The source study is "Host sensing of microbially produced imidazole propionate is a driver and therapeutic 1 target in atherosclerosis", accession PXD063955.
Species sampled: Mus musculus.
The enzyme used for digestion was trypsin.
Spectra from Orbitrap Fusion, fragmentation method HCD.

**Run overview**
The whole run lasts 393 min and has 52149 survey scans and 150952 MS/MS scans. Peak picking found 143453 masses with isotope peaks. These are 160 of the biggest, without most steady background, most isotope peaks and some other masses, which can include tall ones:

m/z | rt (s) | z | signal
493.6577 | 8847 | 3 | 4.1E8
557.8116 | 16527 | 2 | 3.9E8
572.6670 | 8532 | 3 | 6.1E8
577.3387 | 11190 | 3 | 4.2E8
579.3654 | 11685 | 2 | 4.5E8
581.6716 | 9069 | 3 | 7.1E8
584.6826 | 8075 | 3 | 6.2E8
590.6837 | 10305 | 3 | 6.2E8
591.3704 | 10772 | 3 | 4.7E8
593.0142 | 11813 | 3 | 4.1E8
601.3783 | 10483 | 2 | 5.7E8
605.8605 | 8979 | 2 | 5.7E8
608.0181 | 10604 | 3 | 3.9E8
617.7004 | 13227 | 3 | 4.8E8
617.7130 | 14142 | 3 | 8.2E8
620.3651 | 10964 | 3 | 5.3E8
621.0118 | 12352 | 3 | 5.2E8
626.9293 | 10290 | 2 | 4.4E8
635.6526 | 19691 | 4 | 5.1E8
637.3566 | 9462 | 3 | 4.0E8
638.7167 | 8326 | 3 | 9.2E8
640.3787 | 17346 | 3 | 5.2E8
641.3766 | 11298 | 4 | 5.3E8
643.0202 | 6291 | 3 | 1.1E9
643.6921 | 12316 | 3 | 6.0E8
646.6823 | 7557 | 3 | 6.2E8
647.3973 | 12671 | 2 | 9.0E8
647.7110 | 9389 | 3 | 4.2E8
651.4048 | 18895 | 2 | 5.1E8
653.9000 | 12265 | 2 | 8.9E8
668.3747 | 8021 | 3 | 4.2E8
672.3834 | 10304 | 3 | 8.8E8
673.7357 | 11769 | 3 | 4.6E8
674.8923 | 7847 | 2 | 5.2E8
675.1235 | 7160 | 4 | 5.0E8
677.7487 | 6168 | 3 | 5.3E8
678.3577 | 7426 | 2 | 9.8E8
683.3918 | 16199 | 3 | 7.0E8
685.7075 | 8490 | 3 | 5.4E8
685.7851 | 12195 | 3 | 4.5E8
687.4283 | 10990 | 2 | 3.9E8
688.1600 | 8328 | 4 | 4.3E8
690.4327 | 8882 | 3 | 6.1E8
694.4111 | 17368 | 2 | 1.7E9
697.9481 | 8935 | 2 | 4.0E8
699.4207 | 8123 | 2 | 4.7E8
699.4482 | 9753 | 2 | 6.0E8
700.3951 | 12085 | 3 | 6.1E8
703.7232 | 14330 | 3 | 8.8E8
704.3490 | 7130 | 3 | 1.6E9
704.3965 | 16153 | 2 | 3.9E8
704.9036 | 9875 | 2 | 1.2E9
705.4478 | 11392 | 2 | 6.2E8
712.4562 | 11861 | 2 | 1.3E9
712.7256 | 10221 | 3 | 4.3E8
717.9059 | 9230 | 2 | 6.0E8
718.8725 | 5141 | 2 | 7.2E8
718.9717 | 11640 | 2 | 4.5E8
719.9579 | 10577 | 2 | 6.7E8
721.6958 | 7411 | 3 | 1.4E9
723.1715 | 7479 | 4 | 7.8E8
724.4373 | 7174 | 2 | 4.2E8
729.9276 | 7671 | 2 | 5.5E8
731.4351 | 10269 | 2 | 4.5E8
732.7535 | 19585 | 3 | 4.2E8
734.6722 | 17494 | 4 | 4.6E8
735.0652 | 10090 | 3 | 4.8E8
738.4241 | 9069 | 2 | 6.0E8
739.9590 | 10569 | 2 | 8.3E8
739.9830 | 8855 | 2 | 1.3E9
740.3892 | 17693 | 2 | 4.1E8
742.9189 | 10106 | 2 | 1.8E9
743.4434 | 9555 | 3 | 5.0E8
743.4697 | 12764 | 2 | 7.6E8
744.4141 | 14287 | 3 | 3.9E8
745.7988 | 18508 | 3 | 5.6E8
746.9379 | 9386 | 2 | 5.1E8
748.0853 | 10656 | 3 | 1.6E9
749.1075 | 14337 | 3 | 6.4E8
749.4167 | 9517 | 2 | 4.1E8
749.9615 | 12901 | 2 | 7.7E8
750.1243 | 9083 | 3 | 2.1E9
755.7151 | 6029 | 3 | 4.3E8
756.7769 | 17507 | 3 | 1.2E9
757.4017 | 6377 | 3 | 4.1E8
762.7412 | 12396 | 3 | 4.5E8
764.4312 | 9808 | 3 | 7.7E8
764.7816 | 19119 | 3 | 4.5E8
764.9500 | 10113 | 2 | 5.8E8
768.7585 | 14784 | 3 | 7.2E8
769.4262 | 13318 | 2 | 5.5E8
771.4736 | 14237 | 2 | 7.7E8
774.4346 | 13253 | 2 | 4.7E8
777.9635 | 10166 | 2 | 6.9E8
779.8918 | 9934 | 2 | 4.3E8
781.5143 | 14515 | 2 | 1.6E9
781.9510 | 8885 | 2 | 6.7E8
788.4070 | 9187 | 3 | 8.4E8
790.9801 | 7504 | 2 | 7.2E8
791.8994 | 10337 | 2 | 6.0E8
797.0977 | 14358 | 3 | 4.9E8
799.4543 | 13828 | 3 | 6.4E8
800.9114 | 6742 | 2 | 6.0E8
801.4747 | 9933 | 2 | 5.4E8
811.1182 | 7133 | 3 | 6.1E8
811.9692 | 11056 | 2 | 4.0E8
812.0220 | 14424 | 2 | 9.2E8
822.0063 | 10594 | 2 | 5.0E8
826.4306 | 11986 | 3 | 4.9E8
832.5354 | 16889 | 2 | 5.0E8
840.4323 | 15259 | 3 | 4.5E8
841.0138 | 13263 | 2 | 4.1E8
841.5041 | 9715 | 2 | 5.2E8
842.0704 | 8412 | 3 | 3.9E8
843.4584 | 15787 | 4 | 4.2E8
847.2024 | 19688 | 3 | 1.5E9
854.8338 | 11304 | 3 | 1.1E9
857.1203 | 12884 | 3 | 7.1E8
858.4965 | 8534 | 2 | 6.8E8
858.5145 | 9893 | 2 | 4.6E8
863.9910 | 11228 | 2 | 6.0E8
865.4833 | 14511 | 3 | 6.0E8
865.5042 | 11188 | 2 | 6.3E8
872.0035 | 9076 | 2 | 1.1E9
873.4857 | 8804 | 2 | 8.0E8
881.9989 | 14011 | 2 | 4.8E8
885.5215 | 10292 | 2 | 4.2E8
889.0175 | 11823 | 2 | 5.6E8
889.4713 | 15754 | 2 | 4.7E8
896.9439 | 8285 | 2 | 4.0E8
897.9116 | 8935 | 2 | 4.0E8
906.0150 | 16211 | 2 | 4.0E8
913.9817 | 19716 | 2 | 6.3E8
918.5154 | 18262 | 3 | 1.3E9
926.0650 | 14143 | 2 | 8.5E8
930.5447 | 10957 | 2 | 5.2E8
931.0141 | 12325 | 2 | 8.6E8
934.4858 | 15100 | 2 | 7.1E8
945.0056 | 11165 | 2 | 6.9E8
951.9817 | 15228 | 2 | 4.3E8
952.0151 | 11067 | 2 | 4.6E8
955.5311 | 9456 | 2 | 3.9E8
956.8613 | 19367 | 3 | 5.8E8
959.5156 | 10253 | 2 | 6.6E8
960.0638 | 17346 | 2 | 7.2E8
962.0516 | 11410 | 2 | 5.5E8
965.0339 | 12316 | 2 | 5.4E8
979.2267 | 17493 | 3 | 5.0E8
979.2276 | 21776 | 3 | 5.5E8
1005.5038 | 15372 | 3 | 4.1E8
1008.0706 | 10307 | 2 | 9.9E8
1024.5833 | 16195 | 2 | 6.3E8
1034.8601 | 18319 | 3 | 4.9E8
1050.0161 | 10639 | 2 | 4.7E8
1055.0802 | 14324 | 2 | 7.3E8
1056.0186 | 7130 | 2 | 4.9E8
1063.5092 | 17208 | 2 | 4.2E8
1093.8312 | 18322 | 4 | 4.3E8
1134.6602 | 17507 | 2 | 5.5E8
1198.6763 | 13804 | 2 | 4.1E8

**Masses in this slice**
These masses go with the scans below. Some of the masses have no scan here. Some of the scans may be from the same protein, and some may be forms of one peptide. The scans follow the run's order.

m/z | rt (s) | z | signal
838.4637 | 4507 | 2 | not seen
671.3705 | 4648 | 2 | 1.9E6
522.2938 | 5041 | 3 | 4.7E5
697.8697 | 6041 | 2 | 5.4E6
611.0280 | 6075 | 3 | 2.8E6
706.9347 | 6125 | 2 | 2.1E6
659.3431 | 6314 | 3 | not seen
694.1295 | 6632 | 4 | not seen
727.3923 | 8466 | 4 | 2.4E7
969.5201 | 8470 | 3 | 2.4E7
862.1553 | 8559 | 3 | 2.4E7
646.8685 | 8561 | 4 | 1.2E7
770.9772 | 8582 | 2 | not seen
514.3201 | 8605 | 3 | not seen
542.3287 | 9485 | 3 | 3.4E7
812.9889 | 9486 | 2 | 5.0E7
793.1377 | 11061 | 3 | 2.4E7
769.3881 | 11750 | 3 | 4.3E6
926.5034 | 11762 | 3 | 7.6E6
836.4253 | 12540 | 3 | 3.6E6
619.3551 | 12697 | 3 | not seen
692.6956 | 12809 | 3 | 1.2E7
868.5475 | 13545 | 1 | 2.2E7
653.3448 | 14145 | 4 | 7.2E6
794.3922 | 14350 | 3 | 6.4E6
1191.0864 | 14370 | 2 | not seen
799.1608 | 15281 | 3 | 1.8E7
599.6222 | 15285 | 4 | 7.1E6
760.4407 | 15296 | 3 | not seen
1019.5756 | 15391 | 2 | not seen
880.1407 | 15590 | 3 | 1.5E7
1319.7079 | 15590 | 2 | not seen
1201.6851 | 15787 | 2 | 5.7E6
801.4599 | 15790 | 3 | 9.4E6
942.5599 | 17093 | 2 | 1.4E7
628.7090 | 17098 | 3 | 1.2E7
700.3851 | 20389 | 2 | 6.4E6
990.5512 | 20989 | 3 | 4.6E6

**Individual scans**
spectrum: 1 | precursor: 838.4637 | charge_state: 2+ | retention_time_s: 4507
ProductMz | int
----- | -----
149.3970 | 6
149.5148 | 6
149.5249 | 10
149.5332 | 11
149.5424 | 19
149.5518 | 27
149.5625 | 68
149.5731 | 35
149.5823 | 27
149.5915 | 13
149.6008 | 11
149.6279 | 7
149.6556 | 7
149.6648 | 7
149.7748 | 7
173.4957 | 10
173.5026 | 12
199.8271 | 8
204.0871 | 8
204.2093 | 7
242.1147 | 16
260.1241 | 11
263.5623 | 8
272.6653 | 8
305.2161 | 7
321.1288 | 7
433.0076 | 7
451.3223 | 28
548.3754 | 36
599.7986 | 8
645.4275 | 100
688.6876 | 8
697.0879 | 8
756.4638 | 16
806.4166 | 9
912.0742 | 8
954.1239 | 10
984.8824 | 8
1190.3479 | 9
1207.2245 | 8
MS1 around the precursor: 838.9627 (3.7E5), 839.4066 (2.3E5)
Annotated peaks: nothing assigned
Candidate: none found

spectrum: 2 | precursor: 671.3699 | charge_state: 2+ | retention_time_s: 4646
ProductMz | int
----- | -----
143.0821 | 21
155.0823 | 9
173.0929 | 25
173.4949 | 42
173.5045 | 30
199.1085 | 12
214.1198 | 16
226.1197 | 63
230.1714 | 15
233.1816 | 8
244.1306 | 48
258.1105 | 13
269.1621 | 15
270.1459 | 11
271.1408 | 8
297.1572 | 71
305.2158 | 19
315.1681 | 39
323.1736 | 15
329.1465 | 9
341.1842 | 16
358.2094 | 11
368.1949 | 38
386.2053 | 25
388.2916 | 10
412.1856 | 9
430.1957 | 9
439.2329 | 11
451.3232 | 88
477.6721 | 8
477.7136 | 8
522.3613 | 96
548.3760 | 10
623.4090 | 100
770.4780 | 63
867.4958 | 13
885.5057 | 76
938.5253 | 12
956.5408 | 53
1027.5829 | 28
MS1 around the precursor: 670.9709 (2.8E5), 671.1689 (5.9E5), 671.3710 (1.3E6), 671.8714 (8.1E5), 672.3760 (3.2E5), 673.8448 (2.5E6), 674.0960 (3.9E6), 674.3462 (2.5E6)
Annotated peaks:
  451.3232 y1
  522.3613 y2
  623.4090 y3
  770.4780 y4
  885.5057 y5
  956.5408 y6
  1027.5829 y7
  143.0821 b2
  244.1306 b3
  315.1681 b4
  386.2053 b5
  867.4958 y5-H2O
  938.5253 y6-H2O
  226.1197 b3-H2O
  297.1572 b4-H2O
  368.1949 b5-H2O
  439.2329 b6-H2O
  358.2094 a5
  155.0823 int(AT-H2O)
  173.0929 int(AT)
  214.1198 int(AAA)
  258.1105 int(AAD)
  329.1465 int(AAAD)
  305.2158 tag ion
Candidate: AATAAADFTAK(tmtpro), secure

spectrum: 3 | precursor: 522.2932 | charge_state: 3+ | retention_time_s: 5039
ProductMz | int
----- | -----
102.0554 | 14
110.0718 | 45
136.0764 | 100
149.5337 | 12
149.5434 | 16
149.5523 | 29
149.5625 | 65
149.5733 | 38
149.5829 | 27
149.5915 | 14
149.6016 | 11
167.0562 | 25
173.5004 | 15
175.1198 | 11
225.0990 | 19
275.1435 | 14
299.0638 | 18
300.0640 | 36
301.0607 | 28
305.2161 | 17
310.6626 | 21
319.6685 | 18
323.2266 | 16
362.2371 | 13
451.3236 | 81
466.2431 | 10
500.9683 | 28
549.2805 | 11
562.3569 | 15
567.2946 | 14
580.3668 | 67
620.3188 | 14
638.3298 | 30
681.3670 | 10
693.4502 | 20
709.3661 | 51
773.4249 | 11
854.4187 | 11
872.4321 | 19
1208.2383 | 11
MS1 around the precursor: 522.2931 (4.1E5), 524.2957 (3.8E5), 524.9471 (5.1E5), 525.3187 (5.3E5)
Annotated peaks:
  451.3236 y1
  580.3668 y2
  693.4502 y3
  225.0990 b2
  466.2431 b4
  567.2946 b5
  638.3298 b6
  319.6685 b6 2+
  709.3661 b7
  872.4321 b8
  562.3569 y2-H2O
  549.2805 b5-H2O
  275.1435 b5-H2O 2+
  620.3188 b6-H2O
  310.6626 b6-H2O 2+
  854.4187 b8-H2O
  102.0554 imm. E
  110.0718 imm. H
  136.0764 imm. Y
  305.2161 tag ion
Candidate: HSLQTAAYLEK(tmtpro), secure

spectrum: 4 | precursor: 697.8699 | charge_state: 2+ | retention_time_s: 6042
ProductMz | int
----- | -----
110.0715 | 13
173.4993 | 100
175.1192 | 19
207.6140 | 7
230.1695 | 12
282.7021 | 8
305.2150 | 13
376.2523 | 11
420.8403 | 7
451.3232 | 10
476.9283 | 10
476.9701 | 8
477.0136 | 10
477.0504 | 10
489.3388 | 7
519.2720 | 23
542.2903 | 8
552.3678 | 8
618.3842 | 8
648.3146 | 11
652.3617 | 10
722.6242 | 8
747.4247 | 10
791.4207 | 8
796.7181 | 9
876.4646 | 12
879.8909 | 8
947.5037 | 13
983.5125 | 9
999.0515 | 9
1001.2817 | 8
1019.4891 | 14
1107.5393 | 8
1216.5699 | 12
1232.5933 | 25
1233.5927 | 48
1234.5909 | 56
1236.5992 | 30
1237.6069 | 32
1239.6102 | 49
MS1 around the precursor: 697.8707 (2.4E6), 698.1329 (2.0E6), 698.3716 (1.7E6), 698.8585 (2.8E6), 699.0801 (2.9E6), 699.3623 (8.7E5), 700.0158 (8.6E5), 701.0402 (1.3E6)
Annotated peaks:
  175.1192 y1
  519.2720 y4
  648.3146 y5
  1019.4891 y8
  376.2523 b1
  489.3388 b2
  618.3842 b3
  747.4247 b4
  876.4646 b5
  947.5037 b6
  1107.5393 b7
  305.2150 tag ion
Candidate: (tmtpro)-ALEEEAC(cam)LR, secure

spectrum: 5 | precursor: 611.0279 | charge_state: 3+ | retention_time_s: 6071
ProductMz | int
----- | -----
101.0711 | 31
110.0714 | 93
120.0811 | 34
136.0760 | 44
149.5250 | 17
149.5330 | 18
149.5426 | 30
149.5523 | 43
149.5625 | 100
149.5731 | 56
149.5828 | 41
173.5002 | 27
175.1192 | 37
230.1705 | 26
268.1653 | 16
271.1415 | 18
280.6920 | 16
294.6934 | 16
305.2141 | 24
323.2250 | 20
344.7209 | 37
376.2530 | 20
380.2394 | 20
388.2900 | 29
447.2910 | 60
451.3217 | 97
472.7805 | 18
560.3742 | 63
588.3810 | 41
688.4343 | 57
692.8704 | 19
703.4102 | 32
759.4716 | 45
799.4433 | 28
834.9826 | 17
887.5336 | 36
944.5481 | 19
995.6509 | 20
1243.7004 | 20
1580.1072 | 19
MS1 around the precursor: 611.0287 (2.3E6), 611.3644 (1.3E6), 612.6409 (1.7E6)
Annotated peaks:
  451.3217 y1
  588.3810 y2
  294.6934 y2 2+
  703.4102 y3
  944.5481 y5
  472.7805 y5 2+
  376.2530 b1
  447.2910 b2
  560.3742 b3
  688.4343 b4
  759.4716 b5
  887.5336 b6
  1243.7004 b9
  101.0711 imm. Q
  110.0714 imm. H
  305.2141 tag ion
Candidate: (tmtpro)-AALQAQLQDHK(tmtpro), secure

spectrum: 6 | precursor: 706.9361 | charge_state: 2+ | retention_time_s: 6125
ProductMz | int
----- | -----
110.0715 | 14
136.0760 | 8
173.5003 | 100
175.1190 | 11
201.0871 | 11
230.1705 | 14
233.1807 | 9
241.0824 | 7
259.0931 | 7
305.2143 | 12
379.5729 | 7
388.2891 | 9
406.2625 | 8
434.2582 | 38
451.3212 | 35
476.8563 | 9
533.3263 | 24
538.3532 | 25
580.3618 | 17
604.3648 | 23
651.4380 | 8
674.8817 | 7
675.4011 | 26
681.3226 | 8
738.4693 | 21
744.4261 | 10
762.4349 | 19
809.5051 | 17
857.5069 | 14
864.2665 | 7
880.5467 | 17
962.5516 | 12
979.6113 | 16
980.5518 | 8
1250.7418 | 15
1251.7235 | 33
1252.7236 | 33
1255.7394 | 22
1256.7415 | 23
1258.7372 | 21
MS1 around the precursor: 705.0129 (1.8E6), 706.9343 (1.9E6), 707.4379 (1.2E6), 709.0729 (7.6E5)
Annotated peaks:
  451.3212 y1
  538.3532 y2
  651.4380 y3
  738.4693 y4
  809.5051 y5
  880.5467 y6
  979.6113 y7
  434.2582 b1
  533.3263 b2
  604.3648 b3
  675.4011 b4
  762.4349 b5
  962.5516 b7
  744.4261 b5-H2O
  857.5069 b6-H2O
  406.2625 a1
  305.2143 tag ion
Candidate: (tmtpro)-EVAASISK(tmtpro), secure

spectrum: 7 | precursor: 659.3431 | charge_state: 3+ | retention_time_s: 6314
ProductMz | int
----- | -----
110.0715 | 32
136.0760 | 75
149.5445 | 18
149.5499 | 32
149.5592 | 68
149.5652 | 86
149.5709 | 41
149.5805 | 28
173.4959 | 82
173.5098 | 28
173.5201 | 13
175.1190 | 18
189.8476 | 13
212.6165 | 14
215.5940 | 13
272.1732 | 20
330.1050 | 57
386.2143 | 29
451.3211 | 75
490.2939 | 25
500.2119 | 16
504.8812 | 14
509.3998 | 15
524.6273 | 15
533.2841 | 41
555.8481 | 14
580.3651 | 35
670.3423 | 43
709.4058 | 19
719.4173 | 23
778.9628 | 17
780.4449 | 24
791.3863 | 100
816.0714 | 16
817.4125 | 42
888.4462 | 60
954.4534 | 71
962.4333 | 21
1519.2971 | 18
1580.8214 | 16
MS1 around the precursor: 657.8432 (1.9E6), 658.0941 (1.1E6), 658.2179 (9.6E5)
Annotated peaks:
  451.3211 y1
  580.3651 y2
  709.4058 y3
  780.4449 y4
  490.2939 b2
  791.3863 b5
  954.4534 b6
  136.0760 imm. Y
Candidate: (tmtpro)-GQGEDYIEAEEK(tmtpro), secure

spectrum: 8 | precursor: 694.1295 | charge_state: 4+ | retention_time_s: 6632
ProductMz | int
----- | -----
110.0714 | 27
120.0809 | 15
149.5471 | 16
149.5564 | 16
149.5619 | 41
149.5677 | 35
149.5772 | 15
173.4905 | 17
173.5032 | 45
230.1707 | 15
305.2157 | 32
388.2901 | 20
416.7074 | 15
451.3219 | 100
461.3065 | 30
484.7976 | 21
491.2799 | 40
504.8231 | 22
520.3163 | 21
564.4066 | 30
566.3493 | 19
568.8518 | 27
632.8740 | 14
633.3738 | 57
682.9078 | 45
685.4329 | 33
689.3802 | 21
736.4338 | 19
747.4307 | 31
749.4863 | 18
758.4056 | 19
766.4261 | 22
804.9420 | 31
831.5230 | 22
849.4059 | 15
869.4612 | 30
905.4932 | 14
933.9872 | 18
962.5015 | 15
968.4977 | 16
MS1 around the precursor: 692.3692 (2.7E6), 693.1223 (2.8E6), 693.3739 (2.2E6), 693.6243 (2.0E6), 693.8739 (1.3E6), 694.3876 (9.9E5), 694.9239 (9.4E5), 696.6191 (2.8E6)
Annotated peaks:
  451.3219 y1
  564.4066 y2
  749.4863 y4
  504.8231 b4 2+
  568.8518 b5 2+
  633.3738 b6 2+
  682.9078 b7 2+
  747.4307 b8 2+
  804.9420 b9 2+
  869.4612 b10 2+
  933.9872 b11 2+
  968.4977 b12-H2O 2+
  305.2157 tag ion
Candidate: (tmtpro)-AAEK(tmtpro)QEVEDEESAGQLK(tmtpro), secure

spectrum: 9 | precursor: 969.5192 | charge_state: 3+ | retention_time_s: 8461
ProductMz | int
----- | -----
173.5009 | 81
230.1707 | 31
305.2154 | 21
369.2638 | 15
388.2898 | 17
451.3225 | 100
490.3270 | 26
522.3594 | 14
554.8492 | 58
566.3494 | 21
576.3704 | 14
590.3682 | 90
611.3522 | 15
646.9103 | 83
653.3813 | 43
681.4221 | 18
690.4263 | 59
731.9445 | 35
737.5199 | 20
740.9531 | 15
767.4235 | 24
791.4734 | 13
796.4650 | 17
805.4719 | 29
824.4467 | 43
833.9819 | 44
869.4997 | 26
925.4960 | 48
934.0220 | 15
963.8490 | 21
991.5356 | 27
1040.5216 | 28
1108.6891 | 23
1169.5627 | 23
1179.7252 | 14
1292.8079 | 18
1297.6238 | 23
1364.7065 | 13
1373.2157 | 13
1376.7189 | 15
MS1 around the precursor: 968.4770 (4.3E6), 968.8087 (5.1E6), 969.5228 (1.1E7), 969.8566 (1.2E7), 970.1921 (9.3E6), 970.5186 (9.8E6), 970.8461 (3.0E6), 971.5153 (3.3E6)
Annotated peaks:
  451.3225 y1
  566.3494 y2
  653.3813 y3
  767.4235 y4
  824.4467 y5
  925.4960 y6
  1040.5216 y7
  1169.5627 y8
  1297.6238 y10
  737.5199 b1
  369.2638 b1 2+
  490.3270 b3 2+
  1108.6891 b4
  554.8492 b4 2+
  1179.7252 b5
  590.3682 b5 2+
  1292.8079 b6
  646.9103 b6 2+
  690.4263 b7 2+
  740.9531 b8 2+
  805.4719 b9 2+
  833.9819 b10 2+
  869.4997 b11 2+
  934.0220 b12 2+
  991.5356 b13 2+
  681.4221 b7-H2O 2+
  731.9445 b8-H2O 2+
  796.4650 b9-H2O 2+
  963.8490 precursor-NH3 3+
  305.2154 tag ion
Candidate: (tmtpro)-K(tmtpro)LEEALSTEGAEDTGNSDK(tmtpro), secure

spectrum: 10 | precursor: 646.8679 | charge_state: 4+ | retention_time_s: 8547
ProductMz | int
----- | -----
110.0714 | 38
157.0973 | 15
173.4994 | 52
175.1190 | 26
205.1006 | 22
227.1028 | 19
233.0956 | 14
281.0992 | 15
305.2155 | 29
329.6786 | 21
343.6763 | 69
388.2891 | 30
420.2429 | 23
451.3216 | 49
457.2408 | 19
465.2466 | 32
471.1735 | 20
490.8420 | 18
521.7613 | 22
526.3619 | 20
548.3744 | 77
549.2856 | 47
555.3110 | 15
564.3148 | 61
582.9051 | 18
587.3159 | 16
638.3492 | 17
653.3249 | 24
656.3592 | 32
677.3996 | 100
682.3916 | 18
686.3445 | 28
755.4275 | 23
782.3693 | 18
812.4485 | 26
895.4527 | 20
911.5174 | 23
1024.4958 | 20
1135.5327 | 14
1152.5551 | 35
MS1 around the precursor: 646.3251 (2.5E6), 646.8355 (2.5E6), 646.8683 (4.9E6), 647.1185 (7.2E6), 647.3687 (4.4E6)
Annotated peaks:
  451.3216 y1
  548.3744 y2
  490.8420 y3 2+
  526.3619 y4 2+
  582.9051 y5 2+
  465.2466 b1
  564.3148 b2
  677.3996 b3
  471.1735 int(PEED)
  305.2155 tag ion
Candidate: (tmtpro)-C(cam)VLPEEDSGELAK(tmtpro)PK(tmtpro), secure

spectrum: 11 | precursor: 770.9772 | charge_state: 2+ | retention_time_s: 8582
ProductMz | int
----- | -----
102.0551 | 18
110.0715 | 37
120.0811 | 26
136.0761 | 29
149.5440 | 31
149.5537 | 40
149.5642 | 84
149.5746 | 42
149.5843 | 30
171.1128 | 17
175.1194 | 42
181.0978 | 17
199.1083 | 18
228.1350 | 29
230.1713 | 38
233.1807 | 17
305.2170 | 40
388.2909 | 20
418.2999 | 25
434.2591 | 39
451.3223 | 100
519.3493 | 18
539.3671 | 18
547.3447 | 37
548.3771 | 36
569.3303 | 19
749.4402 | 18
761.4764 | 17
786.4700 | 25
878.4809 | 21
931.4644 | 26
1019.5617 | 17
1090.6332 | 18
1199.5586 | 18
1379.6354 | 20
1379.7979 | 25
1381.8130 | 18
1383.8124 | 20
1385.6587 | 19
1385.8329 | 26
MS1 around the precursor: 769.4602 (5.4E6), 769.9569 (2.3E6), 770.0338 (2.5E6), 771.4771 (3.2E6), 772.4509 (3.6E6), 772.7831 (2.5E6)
Annotated peaks:
  451.3223 y1
  418.2999 b1
  519.3493 b2
  749.4402 b4
  878.4809 b5
  1090.6332 b7
  102.0551 imm. E
  305.2170 tag ion
Candidate: (tmtpro)-LTTEEVIK(tmtpro), secure

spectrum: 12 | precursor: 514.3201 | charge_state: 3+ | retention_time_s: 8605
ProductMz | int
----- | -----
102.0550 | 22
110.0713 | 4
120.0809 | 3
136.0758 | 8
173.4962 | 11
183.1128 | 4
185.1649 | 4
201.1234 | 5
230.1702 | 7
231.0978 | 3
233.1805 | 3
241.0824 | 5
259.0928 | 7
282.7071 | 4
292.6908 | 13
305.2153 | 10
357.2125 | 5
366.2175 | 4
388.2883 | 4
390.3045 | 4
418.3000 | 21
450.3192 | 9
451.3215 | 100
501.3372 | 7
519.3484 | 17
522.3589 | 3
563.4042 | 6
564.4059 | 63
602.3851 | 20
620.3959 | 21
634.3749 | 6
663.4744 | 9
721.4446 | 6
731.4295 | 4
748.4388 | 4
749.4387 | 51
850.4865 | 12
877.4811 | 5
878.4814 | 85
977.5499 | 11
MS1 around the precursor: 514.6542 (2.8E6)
The same neutral mass as scan 11, in a different charge state and at about the same time. The peaks in common include scan 11's b1, b2, b4, b5 and y1.
Annotated peaks:
  451.3215 y1
  564.4059 y2
  282.7071 y2 2+
  663.4744 y3
  418.3000 b1
  519.3484 b2
  620.3959 b3
  749.4387 b4
  878.4814 b5
  977.5499 b6
  501.3372 b2-H2O
  602.3851 b3-H2O
  731.4295 b4-H2O
  390.3045 a1
  721.4446 a4
  850.4865 a5
  231.0978 int(TE)
  241.0824 int(EE-H2O)
  259.0928 int(EE)
  102.0550 imm. E
  305.2153 tag ion
Candidate: (tmtpro)-LTTEEVIK(tmtpro), secure

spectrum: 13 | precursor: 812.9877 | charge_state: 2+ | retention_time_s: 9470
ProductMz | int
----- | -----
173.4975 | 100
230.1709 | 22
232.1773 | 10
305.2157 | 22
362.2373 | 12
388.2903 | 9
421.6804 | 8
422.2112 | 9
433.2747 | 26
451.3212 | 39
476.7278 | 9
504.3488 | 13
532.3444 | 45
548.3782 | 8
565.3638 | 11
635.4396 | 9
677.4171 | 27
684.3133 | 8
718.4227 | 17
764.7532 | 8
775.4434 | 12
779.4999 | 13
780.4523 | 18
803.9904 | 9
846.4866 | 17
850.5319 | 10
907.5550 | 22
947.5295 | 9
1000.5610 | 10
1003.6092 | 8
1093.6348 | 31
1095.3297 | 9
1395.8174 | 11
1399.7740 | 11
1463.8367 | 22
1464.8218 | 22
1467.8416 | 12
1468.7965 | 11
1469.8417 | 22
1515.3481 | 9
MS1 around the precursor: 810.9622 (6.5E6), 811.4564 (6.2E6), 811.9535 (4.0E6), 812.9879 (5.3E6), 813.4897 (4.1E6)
Annotated peaks:
  451.3212 y1
  565.3638 y2
  779.4999 y4
  850.5319 y5
  907.5550 y6
  1093.6348 y7
  362.2373 b1
  433.2747 b2
  532.3444 b3
  718.4227 b4
  775.4434 b5
  846.4866 b6
  947.5295 b7
  504.3488 a3
  803.9904 precursor-H2O 2+
  305.2157 tag ion
Candidate: (tmtpro)-GAVWGATLNK(tmtpro), secure

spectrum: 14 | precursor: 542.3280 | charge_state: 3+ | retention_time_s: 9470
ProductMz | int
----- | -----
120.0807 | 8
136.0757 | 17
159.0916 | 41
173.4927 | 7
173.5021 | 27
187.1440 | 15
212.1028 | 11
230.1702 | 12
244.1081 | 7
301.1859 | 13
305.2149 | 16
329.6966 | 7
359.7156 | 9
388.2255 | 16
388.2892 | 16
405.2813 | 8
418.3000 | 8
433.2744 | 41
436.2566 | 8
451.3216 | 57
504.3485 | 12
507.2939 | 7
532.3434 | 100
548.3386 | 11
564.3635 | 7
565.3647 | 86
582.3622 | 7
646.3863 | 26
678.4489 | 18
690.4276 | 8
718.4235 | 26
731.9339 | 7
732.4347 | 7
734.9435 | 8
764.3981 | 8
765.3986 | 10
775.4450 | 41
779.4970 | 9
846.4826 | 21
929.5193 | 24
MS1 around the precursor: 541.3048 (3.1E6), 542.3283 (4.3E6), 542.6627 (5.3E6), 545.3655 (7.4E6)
The same neutral mass as scan 13, in a different charge state and at about the same time. Shared peaks include scan 13's b2, b3, b4, b5, b6, y1, y2 and y4.
Annotated peaks:
  451.3216 y1
  565.3647 y2
  678.4489 y3
  779.4970 y4
  433.2744 b2
  532.3434 b3
  718.4235 b4
  775.4450 b5
  846.4826 b6
  548.3386 y2-NH3
  929.5193 b7-H2O
  405.2813 a2
  504.3485 a3
  690.4276 a4
  244.1081 int(WG)
  159.0916 imm. W
  305.2149 tag ion
Candidate: (tmtpro)-GAVWGATLNK(tmtpro), secure

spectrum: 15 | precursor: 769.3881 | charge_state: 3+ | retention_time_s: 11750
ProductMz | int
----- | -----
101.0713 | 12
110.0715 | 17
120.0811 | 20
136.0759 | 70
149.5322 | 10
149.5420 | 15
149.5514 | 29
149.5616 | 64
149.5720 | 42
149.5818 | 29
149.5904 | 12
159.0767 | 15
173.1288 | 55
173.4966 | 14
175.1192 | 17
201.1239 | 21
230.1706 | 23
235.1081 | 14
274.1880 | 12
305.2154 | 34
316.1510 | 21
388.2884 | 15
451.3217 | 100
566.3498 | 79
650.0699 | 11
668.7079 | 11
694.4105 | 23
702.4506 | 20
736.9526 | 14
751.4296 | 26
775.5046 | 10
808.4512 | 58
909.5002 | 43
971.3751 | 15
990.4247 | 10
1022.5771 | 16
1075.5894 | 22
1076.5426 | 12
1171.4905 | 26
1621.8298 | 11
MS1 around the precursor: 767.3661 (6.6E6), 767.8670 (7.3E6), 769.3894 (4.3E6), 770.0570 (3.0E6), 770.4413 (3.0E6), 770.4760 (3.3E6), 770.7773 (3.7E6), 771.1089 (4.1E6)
Annotated peaks:
  451.3217 y1
  566.3498 y2
  694.4105 y3
  751.4296 y4
  808.4512 y5
  909.5002 y6
  1022.5771 y7
  201.1239 b2
  316.1510 b3
  1171.4905 b10
  990.4247 b9-H2O
  173.1288 a2
  159.0767 int(TG)
  101.0713 imm. Q
  120.0811 imm. F
  136.0759 imm. Y
  305.2154 tag ion
Candidate: TVDFTQDSNYLLTGGQDK(tmtpro), secure

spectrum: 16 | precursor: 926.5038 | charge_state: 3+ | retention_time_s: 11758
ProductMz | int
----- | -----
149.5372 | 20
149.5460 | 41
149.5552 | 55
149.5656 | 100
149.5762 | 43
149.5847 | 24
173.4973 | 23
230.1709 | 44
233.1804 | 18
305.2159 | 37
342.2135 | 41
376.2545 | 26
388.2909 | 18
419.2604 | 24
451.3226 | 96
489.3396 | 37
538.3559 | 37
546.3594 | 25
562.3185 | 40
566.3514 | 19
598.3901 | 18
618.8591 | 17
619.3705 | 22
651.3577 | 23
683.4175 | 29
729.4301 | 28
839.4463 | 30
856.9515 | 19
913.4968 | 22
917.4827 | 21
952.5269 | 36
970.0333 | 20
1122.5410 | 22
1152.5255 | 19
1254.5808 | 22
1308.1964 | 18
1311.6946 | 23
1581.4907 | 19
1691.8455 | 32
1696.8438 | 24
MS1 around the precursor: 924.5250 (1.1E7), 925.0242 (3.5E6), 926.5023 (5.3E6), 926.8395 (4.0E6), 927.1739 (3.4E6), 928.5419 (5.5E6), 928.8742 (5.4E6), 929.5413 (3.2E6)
Annotated peaks:
  451.3226 y1
  566.3514 y2
  839.4463 y5
  952.5269 y6
  376.2545 b1
  489.3396 b2
  1152.5255 b7
  856.9515 b9 2+
  913.4968 b10 2+
  970.0333 b11 2+
  305.2159 tag ion
Candidate: (tmtpro)-ALWC(cam)SDDK(tmtpro)QILSADDK(tmtpro), secure

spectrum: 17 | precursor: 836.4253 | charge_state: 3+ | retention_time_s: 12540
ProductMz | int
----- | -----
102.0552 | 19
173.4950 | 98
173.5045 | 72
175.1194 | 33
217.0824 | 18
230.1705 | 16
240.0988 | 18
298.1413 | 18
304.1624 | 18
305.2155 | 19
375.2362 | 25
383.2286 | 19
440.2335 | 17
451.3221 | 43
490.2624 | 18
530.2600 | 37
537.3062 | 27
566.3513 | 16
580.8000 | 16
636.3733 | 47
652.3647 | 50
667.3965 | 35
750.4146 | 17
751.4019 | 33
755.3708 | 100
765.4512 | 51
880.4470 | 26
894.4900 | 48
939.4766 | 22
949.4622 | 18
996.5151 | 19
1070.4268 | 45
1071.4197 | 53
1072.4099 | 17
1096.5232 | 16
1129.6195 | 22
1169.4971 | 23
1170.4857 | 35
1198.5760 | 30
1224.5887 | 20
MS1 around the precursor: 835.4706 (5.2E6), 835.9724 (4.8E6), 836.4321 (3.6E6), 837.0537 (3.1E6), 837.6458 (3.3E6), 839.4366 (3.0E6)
Annotated peaks:
  175.1194 y1
  304.1624 y2
  530.2600 y4
  755.3708 y6
  996.5151 y8
  1198.5760 y10
  652.3647 b3
  765.4512 b4
  894.4900 b5
  102.0552 imm. E
  305.2155 tag ion
Candidate: (tmtpro)-EAFLENSTLSDQLPQPEER, secure

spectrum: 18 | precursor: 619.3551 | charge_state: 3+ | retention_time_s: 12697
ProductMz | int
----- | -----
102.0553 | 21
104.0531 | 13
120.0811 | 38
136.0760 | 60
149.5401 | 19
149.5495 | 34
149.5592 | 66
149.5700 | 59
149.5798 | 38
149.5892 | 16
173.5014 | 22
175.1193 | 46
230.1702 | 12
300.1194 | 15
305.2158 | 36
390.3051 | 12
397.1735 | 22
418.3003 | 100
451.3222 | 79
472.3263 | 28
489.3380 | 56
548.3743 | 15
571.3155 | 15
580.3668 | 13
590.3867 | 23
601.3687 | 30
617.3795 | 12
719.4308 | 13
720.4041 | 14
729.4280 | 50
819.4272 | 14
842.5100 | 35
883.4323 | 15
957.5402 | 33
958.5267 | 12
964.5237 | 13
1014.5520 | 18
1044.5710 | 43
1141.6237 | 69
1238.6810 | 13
Annotated peaks:
  175.1193 y1
  472.3263 y4
  601.3687 y5
  729.4280 y6
  842.5100 y7
  957.5402 y8
  1044.5710 y9
  1141.6237 y10
  571.3155 y10 2+
  1238.6810 y11
  418.3003 b1
  489.3380 b2
  1014.5520 b7
  390.3051 a1
  590.3867 a3
  300.1194 int(PSD)
  397.1735 int(PPSD)
  102.0553 imm. E
  305.2158 tag ion
Candidate: (tmtpro)-LAEPPSDIQEIALR, secure

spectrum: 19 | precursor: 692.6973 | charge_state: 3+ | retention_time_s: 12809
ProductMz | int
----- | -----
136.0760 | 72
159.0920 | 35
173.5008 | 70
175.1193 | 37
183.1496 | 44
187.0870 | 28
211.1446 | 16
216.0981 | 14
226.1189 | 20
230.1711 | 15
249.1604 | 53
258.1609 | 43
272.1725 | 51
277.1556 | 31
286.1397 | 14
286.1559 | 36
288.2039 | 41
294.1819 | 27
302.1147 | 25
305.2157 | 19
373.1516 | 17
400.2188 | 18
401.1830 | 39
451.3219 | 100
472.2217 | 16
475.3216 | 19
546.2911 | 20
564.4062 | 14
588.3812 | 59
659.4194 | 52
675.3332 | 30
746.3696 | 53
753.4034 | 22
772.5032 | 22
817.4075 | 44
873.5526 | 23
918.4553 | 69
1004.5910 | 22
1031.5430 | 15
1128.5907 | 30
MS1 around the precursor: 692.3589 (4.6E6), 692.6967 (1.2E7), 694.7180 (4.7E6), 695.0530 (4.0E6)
Annotated peaks:
  451.3219 y1
  588.3812 y2
  659.4194 y3
  772.5032 y4
  873.5526 y5
  1004.5910 y6
  753.4034 y11 2+
  286.1559 b2
  401.1830 b3
  472.2217 b4
  258.1609 a2
  286.1397 int(DAV)
  373.1516 int(WDA)
  159.0920 imm. W
  305.2157 tag ion
Candidate: VWDAVSGDELMTLAHK(tmtpro), secure

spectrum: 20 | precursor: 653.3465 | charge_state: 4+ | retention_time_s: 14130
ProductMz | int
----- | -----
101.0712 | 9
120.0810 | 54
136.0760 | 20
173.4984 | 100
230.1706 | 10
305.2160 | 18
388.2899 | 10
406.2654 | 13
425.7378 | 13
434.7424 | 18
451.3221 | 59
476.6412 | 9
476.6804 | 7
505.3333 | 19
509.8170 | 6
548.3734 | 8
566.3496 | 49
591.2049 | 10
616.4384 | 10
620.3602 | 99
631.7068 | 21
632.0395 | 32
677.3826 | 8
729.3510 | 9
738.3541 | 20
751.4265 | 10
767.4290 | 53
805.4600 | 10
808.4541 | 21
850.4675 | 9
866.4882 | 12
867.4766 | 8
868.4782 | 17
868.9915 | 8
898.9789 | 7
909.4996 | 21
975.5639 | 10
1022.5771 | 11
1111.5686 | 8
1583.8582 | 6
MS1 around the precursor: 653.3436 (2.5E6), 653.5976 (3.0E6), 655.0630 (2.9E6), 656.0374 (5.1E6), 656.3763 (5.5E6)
Relative to scan 15, this peptide measures about 304.21 Da heavier. Shared peaks include that scan's y1, y2, y4, y5, y6 and y7. Moved by the same mass: scan 15's b2 to 505.3333, b3 to 620.3602.
Annotated peaks:
  451.3221 y1
  566.3496 y2
  751.4265 y4
  808.4541 y5
  909.4996 y6
  1022.5771 y7
  406.2654 b1
  505.3333 b2
  620.3602 b3
  767.4290 b4
  868.4782 b5
  1111.5686 b7
  677.3826 y3-NH3
  850.4675 b5-H2O
  101.0712 imm. Q
  120.0810 imm. F
  136.0760 imm. Y
  305.2160 tag ion
Candidate: (tmtpro)-TVDFTQDSNYLLTGGQDK(tmtpro), secure

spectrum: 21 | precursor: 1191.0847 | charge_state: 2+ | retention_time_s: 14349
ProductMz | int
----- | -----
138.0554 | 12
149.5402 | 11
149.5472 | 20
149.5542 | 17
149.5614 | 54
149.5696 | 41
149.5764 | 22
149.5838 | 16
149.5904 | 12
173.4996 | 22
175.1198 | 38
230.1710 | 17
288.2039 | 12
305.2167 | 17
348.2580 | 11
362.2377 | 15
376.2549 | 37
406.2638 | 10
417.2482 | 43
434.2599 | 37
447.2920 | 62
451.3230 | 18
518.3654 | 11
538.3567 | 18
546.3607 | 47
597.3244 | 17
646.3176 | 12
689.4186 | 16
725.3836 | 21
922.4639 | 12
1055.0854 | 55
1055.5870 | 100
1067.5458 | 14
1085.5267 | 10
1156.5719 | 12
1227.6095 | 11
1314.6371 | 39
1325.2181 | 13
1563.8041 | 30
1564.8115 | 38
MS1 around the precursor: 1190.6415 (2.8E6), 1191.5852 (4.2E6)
Annotated peaks:
  175.1198 y1
  417.2482 y3
  646.3176 y5
  922.4639 y7
  1085.5267 y8
  1156.5719 y9
  1227.6095 y10
  1314.6371 y11
  434.2599 b1
  597.3244 b2
  725.3836 b3
  1067.5458 b6
  406.2638 a1
  305.2167 tag ion
Candidate: (tmtpro)-EYQLNDSAAYYLNDLER, secure

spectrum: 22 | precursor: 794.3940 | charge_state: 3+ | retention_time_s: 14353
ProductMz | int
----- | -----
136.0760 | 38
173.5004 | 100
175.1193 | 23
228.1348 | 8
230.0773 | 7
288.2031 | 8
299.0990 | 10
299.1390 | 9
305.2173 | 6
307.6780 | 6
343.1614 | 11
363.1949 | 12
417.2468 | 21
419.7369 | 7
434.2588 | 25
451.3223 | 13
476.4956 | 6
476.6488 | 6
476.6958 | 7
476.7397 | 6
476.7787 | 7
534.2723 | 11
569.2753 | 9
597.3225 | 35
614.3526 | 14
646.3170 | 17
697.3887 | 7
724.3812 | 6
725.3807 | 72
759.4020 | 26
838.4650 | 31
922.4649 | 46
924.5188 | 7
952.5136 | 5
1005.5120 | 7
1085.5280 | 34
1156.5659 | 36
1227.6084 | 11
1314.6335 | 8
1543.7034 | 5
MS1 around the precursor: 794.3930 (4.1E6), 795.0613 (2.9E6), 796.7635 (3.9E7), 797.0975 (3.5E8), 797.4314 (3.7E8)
The same neutral mass as scan 21, at another charge and at about the same time. Shared peaks include that scan's y1, y3, y5, y7, y8, y9, y10 and y11.
Annotated peaks:
  175.1193 y1
  417.2468 y3
  646.3170 y5
  759.4020 y6
  922.4649 y7
  1085.5280 y8
  1156.5659 y9
  1227.6084 y10
  1314.6335 y11
  1543.7034 y13
  434.2588 b1
  597.3225 b2
  725.3807 b3
  838.4650 b4
  952.5136 b5
  697.3887 a3
  924.5188 a5
  228.1348 int(LN)
  230.0773 int(ND)
  343.1614 int(LND)
  136.0760 imm. Y
  305.2173 tag ion
Candidate: (tmtpro)-EYQLNDSAAYYLNDLER, secure

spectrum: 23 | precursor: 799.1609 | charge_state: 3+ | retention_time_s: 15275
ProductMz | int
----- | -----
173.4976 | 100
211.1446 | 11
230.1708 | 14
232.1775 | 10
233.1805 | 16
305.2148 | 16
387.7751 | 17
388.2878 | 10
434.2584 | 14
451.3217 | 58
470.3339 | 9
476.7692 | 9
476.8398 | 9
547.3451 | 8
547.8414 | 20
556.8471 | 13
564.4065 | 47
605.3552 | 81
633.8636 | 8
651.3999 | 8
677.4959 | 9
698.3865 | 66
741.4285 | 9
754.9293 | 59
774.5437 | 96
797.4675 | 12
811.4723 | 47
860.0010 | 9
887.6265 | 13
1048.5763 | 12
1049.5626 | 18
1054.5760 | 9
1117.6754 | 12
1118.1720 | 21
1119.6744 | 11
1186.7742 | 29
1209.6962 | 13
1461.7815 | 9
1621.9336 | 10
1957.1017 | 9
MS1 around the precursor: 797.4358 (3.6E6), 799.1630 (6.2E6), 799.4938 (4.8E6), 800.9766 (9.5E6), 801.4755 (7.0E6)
Annotated peaks:
  451.3217 y1
  564.4065 y2
  677.4959 y3
  774.5437 y4
  387.7751 y4 2+
  887.6265 y5
  1186.7742 y8
  434.2584 b1
  547.3451 b2
  547.8414 b4 2+
  305.2148 tag ion
Candidate: (tmtpro)-ELK(tmtpro)DNGELLPILK(tmtpro) via the M+1 peak, probable

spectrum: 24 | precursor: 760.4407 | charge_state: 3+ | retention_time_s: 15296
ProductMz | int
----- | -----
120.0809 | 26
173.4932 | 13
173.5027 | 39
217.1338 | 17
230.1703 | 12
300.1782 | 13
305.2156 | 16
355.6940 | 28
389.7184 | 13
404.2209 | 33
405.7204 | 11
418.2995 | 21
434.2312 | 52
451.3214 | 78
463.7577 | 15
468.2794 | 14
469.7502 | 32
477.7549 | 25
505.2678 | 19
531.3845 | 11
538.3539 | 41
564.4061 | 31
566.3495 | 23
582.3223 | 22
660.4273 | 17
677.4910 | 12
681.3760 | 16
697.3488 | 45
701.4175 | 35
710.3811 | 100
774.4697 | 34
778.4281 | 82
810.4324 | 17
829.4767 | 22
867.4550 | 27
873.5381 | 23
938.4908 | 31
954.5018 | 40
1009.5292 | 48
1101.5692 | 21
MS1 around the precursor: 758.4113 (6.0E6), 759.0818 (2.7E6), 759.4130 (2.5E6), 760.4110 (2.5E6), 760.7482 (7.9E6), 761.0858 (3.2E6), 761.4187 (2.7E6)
Annotated peaks:
  451.3214 y1
  564.4061 y2
  677.4910 y3
  418.2995 b1
  531.3845 b2
  660.4273 b3
  774.4697 b4
  873.5381 b5
  305.2156 tag ion
Candidate: (tmtpro)-LLENVTQEQNELLK(tmtpro), secure
Probably mixed in: (tmtpro)-NYDIGAALDTIQYSK(tmtpro), 3+, precursor 760.75. Ions: y2 538.3539, b2 582.3223, b3 697.3488, y3 701.4175, b4 810.4324, y4 829.4767, b5 867.4550, b6 938.4908, b7 1009.5292

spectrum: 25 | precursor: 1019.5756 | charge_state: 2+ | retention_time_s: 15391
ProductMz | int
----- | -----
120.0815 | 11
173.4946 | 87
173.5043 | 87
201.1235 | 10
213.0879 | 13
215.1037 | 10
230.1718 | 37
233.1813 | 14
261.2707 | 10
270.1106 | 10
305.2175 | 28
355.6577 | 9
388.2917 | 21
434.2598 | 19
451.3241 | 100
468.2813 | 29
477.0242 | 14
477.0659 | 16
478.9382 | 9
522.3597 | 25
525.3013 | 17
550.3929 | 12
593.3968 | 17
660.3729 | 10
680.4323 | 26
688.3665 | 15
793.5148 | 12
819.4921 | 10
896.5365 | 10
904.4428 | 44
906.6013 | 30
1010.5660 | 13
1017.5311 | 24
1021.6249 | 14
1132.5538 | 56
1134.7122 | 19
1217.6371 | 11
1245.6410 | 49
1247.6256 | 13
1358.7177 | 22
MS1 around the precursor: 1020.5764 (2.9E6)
Annotated peaks:
  451.3241 y1
  522.3597 y2
  593.3968 y3
  680.4323 y4
  793.5148 y5
  906.6013 y6
  1021.6249 y7
  1134.7122 y8
  468.2813 b1
  525.3013 b2
  688.3665 b3
  904.4428 b5
  1017.5311 b6
  1132.5538 b7
  1245.6410 b8
  1358.7177 b9
  660.3729 a3
  1217.6371 a8
  1010.5660 precursor-H2O 2+
  201.1235 int(LS)
  305.2175 tag ion
Candidate: (tmtpro)-YGYTDIDLLSAAK(tmtpro), secure

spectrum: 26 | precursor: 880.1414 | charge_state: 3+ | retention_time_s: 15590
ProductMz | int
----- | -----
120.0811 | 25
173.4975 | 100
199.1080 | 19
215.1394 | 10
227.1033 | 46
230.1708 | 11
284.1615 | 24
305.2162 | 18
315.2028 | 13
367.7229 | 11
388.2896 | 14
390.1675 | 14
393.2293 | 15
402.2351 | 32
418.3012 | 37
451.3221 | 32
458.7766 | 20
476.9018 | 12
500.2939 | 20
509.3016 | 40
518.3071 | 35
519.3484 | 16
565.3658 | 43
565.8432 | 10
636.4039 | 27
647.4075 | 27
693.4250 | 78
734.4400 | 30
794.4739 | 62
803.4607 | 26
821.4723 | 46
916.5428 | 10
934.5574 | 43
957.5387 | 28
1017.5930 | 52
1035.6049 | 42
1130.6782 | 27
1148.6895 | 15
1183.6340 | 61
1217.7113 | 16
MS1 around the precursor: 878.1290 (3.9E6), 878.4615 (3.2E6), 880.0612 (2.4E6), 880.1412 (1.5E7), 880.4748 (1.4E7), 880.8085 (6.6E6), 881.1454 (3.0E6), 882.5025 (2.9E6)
Annotated peaks:
  451.3221 y1
  565.3658 y2
  636.4039 y3
  693.4250 y4
  794.4739 y5
  957.5387 y6
  1183.6340 y8
  418.3012 b1
  519.3484 b2
  647.4075 b3
  734.4400 b4
  821.4723 b5
  934.5574 b6
  1035.6049 b7
  1148.6895 b8
  803.4607 b5-H2O
  916.5428 b6-H2O
  1017.5930 b7-H2O
  1130.6782 b8-H2O
  199.1080 int(PE-CO)
  215.1394 int(LT)
  227.1033 int(PE)
  390.1675 int(PEY)
  120.0811 imm. F
  305.2162 tag ion
Candidate: (tmtpro)-ITQSSLTIC(cam)FPEYTGANK(tmtpro), secure

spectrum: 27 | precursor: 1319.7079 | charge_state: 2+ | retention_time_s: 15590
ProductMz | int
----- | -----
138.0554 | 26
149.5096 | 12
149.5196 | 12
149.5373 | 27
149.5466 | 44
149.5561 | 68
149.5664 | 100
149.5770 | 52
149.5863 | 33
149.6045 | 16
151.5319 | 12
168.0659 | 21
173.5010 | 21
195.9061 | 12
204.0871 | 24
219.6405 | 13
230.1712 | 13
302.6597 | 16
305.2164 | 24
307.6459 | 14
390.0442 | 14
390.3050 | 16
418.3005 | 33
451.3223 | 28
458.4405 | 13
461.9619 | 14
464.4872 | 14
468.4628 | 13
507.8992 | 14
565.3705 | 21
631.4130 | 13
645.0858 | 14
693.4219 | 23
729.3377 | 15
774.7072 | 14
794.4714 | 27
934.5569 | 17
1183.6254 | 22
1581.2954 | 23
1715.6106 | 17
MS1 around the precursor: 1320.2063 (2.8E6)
Same neutral mass as scan 26, in a different charge state and at about the same time. Shared peaks include scan 26's b1, b6, y1, y2, y4, y5 and y8.
Annotated peaks:
  451.3223 y1
  565.3705 y2
  693.4219 y4
  794.4714 y5
  1183.6254 y8
  418.3005 b1
  934.5569 b6
  390.3050 a1
  305.2164 tag ion
Candidate: (tmtpro)-ITQSSLTIC(cam)FPEYTGANK(tmtpro), probable

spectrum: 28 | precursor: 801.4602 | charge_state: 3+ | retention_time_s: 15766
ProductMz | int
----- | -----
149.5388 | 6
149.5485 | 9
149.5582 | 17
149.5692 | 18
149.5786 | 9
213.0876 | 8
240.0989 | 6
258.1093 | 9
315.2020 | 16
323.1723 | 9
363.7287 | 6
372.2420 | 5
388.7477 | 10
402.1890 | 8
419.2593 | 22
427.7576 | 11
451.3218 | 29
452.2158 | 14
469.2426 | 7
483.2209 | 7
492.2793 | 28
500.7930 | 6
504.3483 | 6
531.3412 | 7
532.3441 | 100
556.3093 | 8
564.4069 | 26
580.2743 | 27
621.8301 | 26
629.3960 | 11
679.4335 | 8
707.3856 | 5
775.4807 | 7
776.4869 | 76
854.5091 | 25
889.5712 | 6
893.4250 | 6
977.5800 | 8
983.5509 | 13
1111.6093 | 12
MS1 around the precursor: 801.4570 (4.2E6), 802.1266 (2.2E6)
Annotated peaks:
  451.3218 y1
  564.4069 y2
  679.4335 y3
  776.4869 y4
  388.7477 y4 2+
  889.5712 y5
  419.2593 b1
  532.3441 b2
  629.3960 b3
  854.5091 b5
  983.5509 b6
  1111.6093 b7
  504.3483 a2
  213.0876 int(PD)
  240.0989 int(QE-H2O)
  258.1093 int(QE)
  323.1723 int(PPQ)
  452.2158 int(PPQE)
  483.2209 int(PQEQ)
  580.2743 int(PPQEQ)
Candidate: (tmtpro)-NLPPQEQMISALPDIK(tmtpro), secure

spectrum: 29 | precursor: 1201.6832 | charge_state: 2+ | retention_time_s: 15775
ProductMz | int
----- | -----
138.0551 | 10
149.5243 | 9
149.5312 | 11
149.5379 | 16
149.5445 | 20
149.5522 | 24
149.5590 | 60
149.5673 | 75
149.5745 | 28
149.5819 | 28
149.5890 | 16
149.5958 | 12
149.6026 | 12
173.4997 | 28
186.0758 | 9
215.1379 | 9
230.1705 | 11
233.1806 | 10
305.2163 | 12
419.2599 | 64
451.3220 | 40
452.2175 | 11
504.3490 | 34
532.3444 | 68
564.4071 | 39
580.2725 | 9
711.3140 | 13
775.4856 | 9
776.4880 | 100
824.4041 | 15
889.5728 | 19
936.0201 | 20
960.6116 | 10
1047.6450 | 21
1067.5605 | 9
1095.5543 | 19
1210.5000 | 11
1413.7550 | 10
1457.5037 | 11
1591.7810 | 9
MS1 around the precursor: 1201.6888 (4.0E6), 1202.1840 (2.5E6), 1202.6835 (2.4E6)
The same neutral mass as scan 28, in a different charge state and at about the same time. The peaks in common include that scan's b1, b2, y1, y2, y4 and y5.
Annotated peaks:
  451.3220 y1
  564.4071 y2
  776.4880 y4
  889.5728 y5
  960.6116 y6
  1047.6450 y7
  936.0201 y14 2+
  419.2599 b1
  532.3444 b2
  504.3490 a2
  452.2175 int(PPQE)
  580.2725 int(PPQEQ)
  711.3140 int(PPQEQM)
  305.2163 tag ion
Candidate: (tmtpro)-NLPPQEQMISALPDIK(tmtpro), secure

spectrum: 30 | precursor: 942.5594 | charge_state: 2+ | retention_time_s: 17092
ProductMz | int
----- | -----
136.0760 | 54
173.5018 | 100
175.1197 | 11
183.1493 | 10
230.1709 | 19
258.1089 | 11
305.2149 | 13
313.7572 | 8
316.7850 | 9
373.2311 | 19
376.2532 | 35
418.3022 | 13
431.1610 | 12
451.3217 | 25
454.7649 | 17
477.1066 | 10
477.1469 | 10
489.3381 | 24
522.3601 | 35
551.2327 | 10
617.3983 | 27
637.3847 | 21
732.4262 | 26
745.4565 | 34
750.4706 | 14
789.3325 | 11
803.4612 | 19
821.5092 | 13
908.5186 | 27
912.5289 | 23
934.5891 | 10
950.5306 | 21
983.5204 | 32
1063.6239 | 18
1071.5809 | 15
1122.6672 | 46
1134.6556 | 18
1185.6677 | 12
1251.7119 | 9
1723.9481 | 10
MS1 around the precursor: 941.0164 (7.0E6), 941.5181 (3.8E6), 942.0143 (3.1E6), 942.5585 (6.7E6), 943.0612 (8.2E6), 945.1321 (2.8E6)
Annotated peaks:
  451.3217 y1
  522.3601 y2
  637.3847 y3
  750.4706 y4
  821.5092 y5
  934.5891 y6
  376.2532 b1
  489.3381 b2
  617.3983 b3
  732.4262 b4
  803.4612 b5
  950.5306 b6
  1063.6239 b7
  1134.6556 b8
  305.2149 tag ion
Candidate: (tmtpro)-ALQDAFLAIDAK(tmtpro), secure
Probably mixed in: (tmtpro)-LAQQYYLVYQEPIPTAQLVQR, 3+, precursor 942.52. Ions: y1 175.1197, b4 745.4565, b5 908.5186, y8 912.5289, b6 1071.5809, y10 1122.6672, y11 1251.7119

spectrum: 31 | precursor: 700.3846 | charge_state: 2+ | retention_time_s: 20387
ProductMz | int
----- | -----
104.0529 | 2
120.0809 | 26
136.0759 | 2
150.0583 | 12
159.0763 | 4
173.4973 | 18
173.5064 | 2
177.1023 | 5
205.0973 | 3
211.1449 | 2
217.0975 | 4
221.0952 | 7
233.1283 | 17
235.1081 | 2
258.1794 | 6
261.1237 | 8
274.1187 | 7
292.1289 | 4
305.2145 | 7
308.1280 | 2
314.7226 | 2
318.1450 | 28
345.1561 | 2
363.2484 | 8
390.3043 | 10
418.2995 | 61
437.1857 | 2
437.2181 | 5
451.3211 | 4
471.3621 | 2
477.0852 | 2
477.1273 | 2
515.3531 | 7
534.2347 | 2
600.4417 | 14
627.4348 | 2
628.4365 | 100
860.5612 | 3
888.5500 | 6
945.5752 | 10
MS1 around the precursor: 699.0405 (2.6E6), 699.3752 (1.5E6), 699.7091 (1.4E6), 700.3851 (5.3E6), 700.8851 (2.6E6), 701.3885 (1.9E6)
Annotated peaks:
  150.0583 y1
  221.0952 y2
  308.1280 y3
  418.2995 b1
  515.3531 b2
  628.4365 b3
  888.5500 b5
  945.5752 b6
  437.1857 y4-H2O
  390.3043 a1
  600.4417 a3
  860.5612 a5
  159.0763 int(SA)
  177.1023 int(GF-CO)
  205.0973 int(GF)
  211.1449 int(PL)
  217.0975 int(FS-H2O)
  233.1283 int(PY-CO)
  235.1081 int(FS)
  261.1237 int(PY)
  274.1187 int(GFS-H2O)
  292.1289 int(GFS)
  318.1450 int(PYG)
  104.0529 imm. M
  120.0809 imm. F
  136.0759 imm. Y
  305.2145 tag ion
Candidate: (tmtpro)-LPLPYGFSAM, secure

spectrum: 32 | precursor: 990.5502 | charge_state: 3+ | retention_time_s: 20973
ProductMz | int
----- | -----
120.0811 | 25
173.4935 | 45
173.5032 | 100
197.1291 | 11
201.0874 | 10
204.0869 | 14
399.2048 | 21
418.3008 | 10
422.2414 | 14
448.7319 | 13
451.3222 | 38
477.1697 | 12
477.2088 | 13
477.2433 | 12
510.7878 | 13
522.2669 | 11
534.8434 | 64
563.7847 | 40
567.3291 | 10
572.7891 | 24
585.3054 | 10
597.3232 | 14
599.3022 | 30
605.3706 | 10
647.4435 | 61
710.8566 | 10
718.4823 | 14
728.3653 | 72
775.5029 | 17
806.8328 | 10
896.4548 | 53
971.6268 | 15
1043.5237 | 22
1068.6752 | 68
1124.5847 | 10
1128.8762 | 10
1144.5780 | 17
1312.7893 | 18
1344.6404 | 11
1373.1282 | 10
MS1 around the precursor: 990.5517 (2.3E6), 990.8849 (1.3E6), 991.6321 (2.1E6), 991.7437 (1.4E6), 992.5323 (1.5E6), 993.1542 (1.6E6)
Annotated peaks: nothing assigned
Candidate: not identified

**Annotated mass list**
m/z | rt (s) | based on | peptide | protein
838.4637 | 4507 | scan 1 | unknown | -
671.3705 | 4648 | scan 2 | AATAAADFTAK(tmtpro) | Strap
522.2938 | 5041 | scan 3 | HSLQTAAYLEK(tmtpro) | Syne2
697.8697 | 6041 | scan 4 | (tmtpro)-ALEEEAC(cam)LR | Syne2
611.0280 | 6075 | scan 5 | (tmtpro)-AALQAQLQDHK(tmtpro) | Syne2
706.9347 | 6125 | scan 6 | (tmtpro)-EVAASISK(tmtpro) | Syne2
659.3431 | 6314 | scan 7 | (tmtpro)-GQGEDYIEAEEK(tmtpro) | Syne2
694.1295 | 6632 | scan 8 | (tmtpro)-AAEK(tmtpro)QEVEDEESAGQLK(tmtpro) | Syne2
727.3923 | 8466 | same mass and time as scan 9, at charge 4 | (tmtpro)-K(tmtpro)LEEALSTEGAEDTGNSDK(tmtpro) | Ppm1g
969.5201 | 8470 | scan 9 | (tmtpro)-K(tmtpro)LEEALSTEGAEDTGNSDK(tmtpro) | Ppm1g
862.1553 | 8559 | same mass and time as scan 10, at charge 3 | (tmtpro)-C(cam)VLPEEDSGELAK(tmtpro)PK(tmtpro) | Strap
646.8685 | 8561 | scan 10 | (tmtpro)-C(cam)VLPEEDSGELAK(tmtpro)PK(tmtpro) | Strap
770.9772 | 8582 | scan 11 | (tmtpro)-LTTEEVIK(tmtpro) | Ppm1g
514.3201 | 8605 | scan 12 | (tmtpro)-LTTEEVIK(tmtpro) | Ppm1g
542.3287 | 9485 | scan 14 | (tmtpro)-GAVWGATLNK(tmtpro) | Strap
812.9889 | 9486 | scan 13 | (tmtpro)-GAVWGATLNK(tmtpro) | Strap
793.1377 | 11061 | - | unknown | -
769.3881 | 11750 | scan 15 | TVDFTQDSNYLLTGGQDK(tmtpro) | Strap
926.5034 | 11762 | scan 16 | (tmtpro)-ALWC(cam)SDDK(tmtpro)QILSADDK(tmtpro) | Strap
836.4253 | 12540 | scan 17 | (tmtpro)-EAFLENSTLSDQLPQPEER | Syne2
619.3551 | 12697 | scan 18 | (tmtpro)-LAEPPSDIQEIALR | Syne2
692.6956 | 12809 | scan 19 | VWDAVSGDELMTLAHK(tmtpro) | Strap
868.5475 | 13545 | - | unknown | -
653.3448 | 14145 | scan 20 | (tmtpro)-TVDFTQDSNYLLTGGQDK(tmtpro) | Strap
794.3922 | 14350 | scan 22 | (tmtpro)-EYQLNDSAAYYLNDLER | Gnai2
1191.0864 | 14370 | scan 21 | (tmtpro)-EYQLNDSAAYYLNDLER | Gnai2
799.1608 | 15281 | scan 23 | (tmtpro)-ELK(tmtpro)DNGELLPILK(tmtpro) via the M+1 peak | Glrx3
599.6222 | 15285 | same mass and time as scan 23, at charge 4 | (tmtpro)-ELK(tmtpro)DNGELLPILK(tmtpro) via the M+1 peak | Glrx3
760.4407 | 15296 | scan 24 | (tmtpro)-LLENVTQEQNELLK(tmtpro) | Syne2
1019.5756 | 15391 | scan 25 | (tmtpro)-YGYTDIDLLSAAK(tmtpro) | Tab1
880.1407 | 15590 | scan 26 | (tmtpro)-ITQSSLTIC(cam)FPEYTGANK(tmtpro) | Gnai2
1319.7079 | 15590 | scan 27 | (tmtpro)-ITQSSLTIC(cam)FPEYTGANK(tmtpro) | Gnai2
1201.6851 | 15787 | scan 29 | (tmtpro)-NLPPQEQMISALPDIK(tmtpro) | Ppm1g
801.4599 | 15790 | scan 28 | (tmtpro)-NLPPQEQMISALPDIK(tmtpro) | Ppm1g
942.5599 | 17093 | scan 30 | (tmtpro)-ALQDAFLAIDAK(tmtpro) | Ppm1g
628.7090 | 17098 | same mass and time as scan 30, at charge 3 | (tmtpro)-ALQDAFLAIDAK(tmtpro) | Ppm1g
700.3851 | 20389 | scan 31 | (tmtpro)-LPLPYGFSAM | Ppm1g
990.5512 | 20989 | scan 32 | unknown | -

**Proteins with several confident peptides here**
- Scans 2, 10, 13, 14, 15, 16, 19 and 20: 6 peptides of Serine-threonine kinase receptor-associated protein (Strap, Q9Z1Z2). These scans cover residues 60-69, 74-100, 105-122, 149-164 and 305-319 of its 350 residues.
- Scans 3, 4, 5, 6, 7, 8, 17, 18 and 24: 9 peptides of Nesprin-2 (Syne2, Q6ZWQ0). These scans cover residues 644-651, 710-726, 3969-3982, 4756-4766, 4807-4815, 5430-5448, 5459-5469, 6564-6577 and 6719-6730 of its 6874 residues.
- Scans 9, 11, 12, 28, 29, 30 and 31: 5 peptides of Protein phosphatase 1G (Ppm1g, Q61074). These scans cover residues 23-32, 93-112, 407-422 and 518-536 of its 542 residues.
- Scans 21, 22, 26 and 27: 2 peptides of Guanine nucleotide-binding protein G(i) subunit alpha-2 (Gnai2, P08752). These scans cover residues 146-162 and 279-296 of its 355 residues.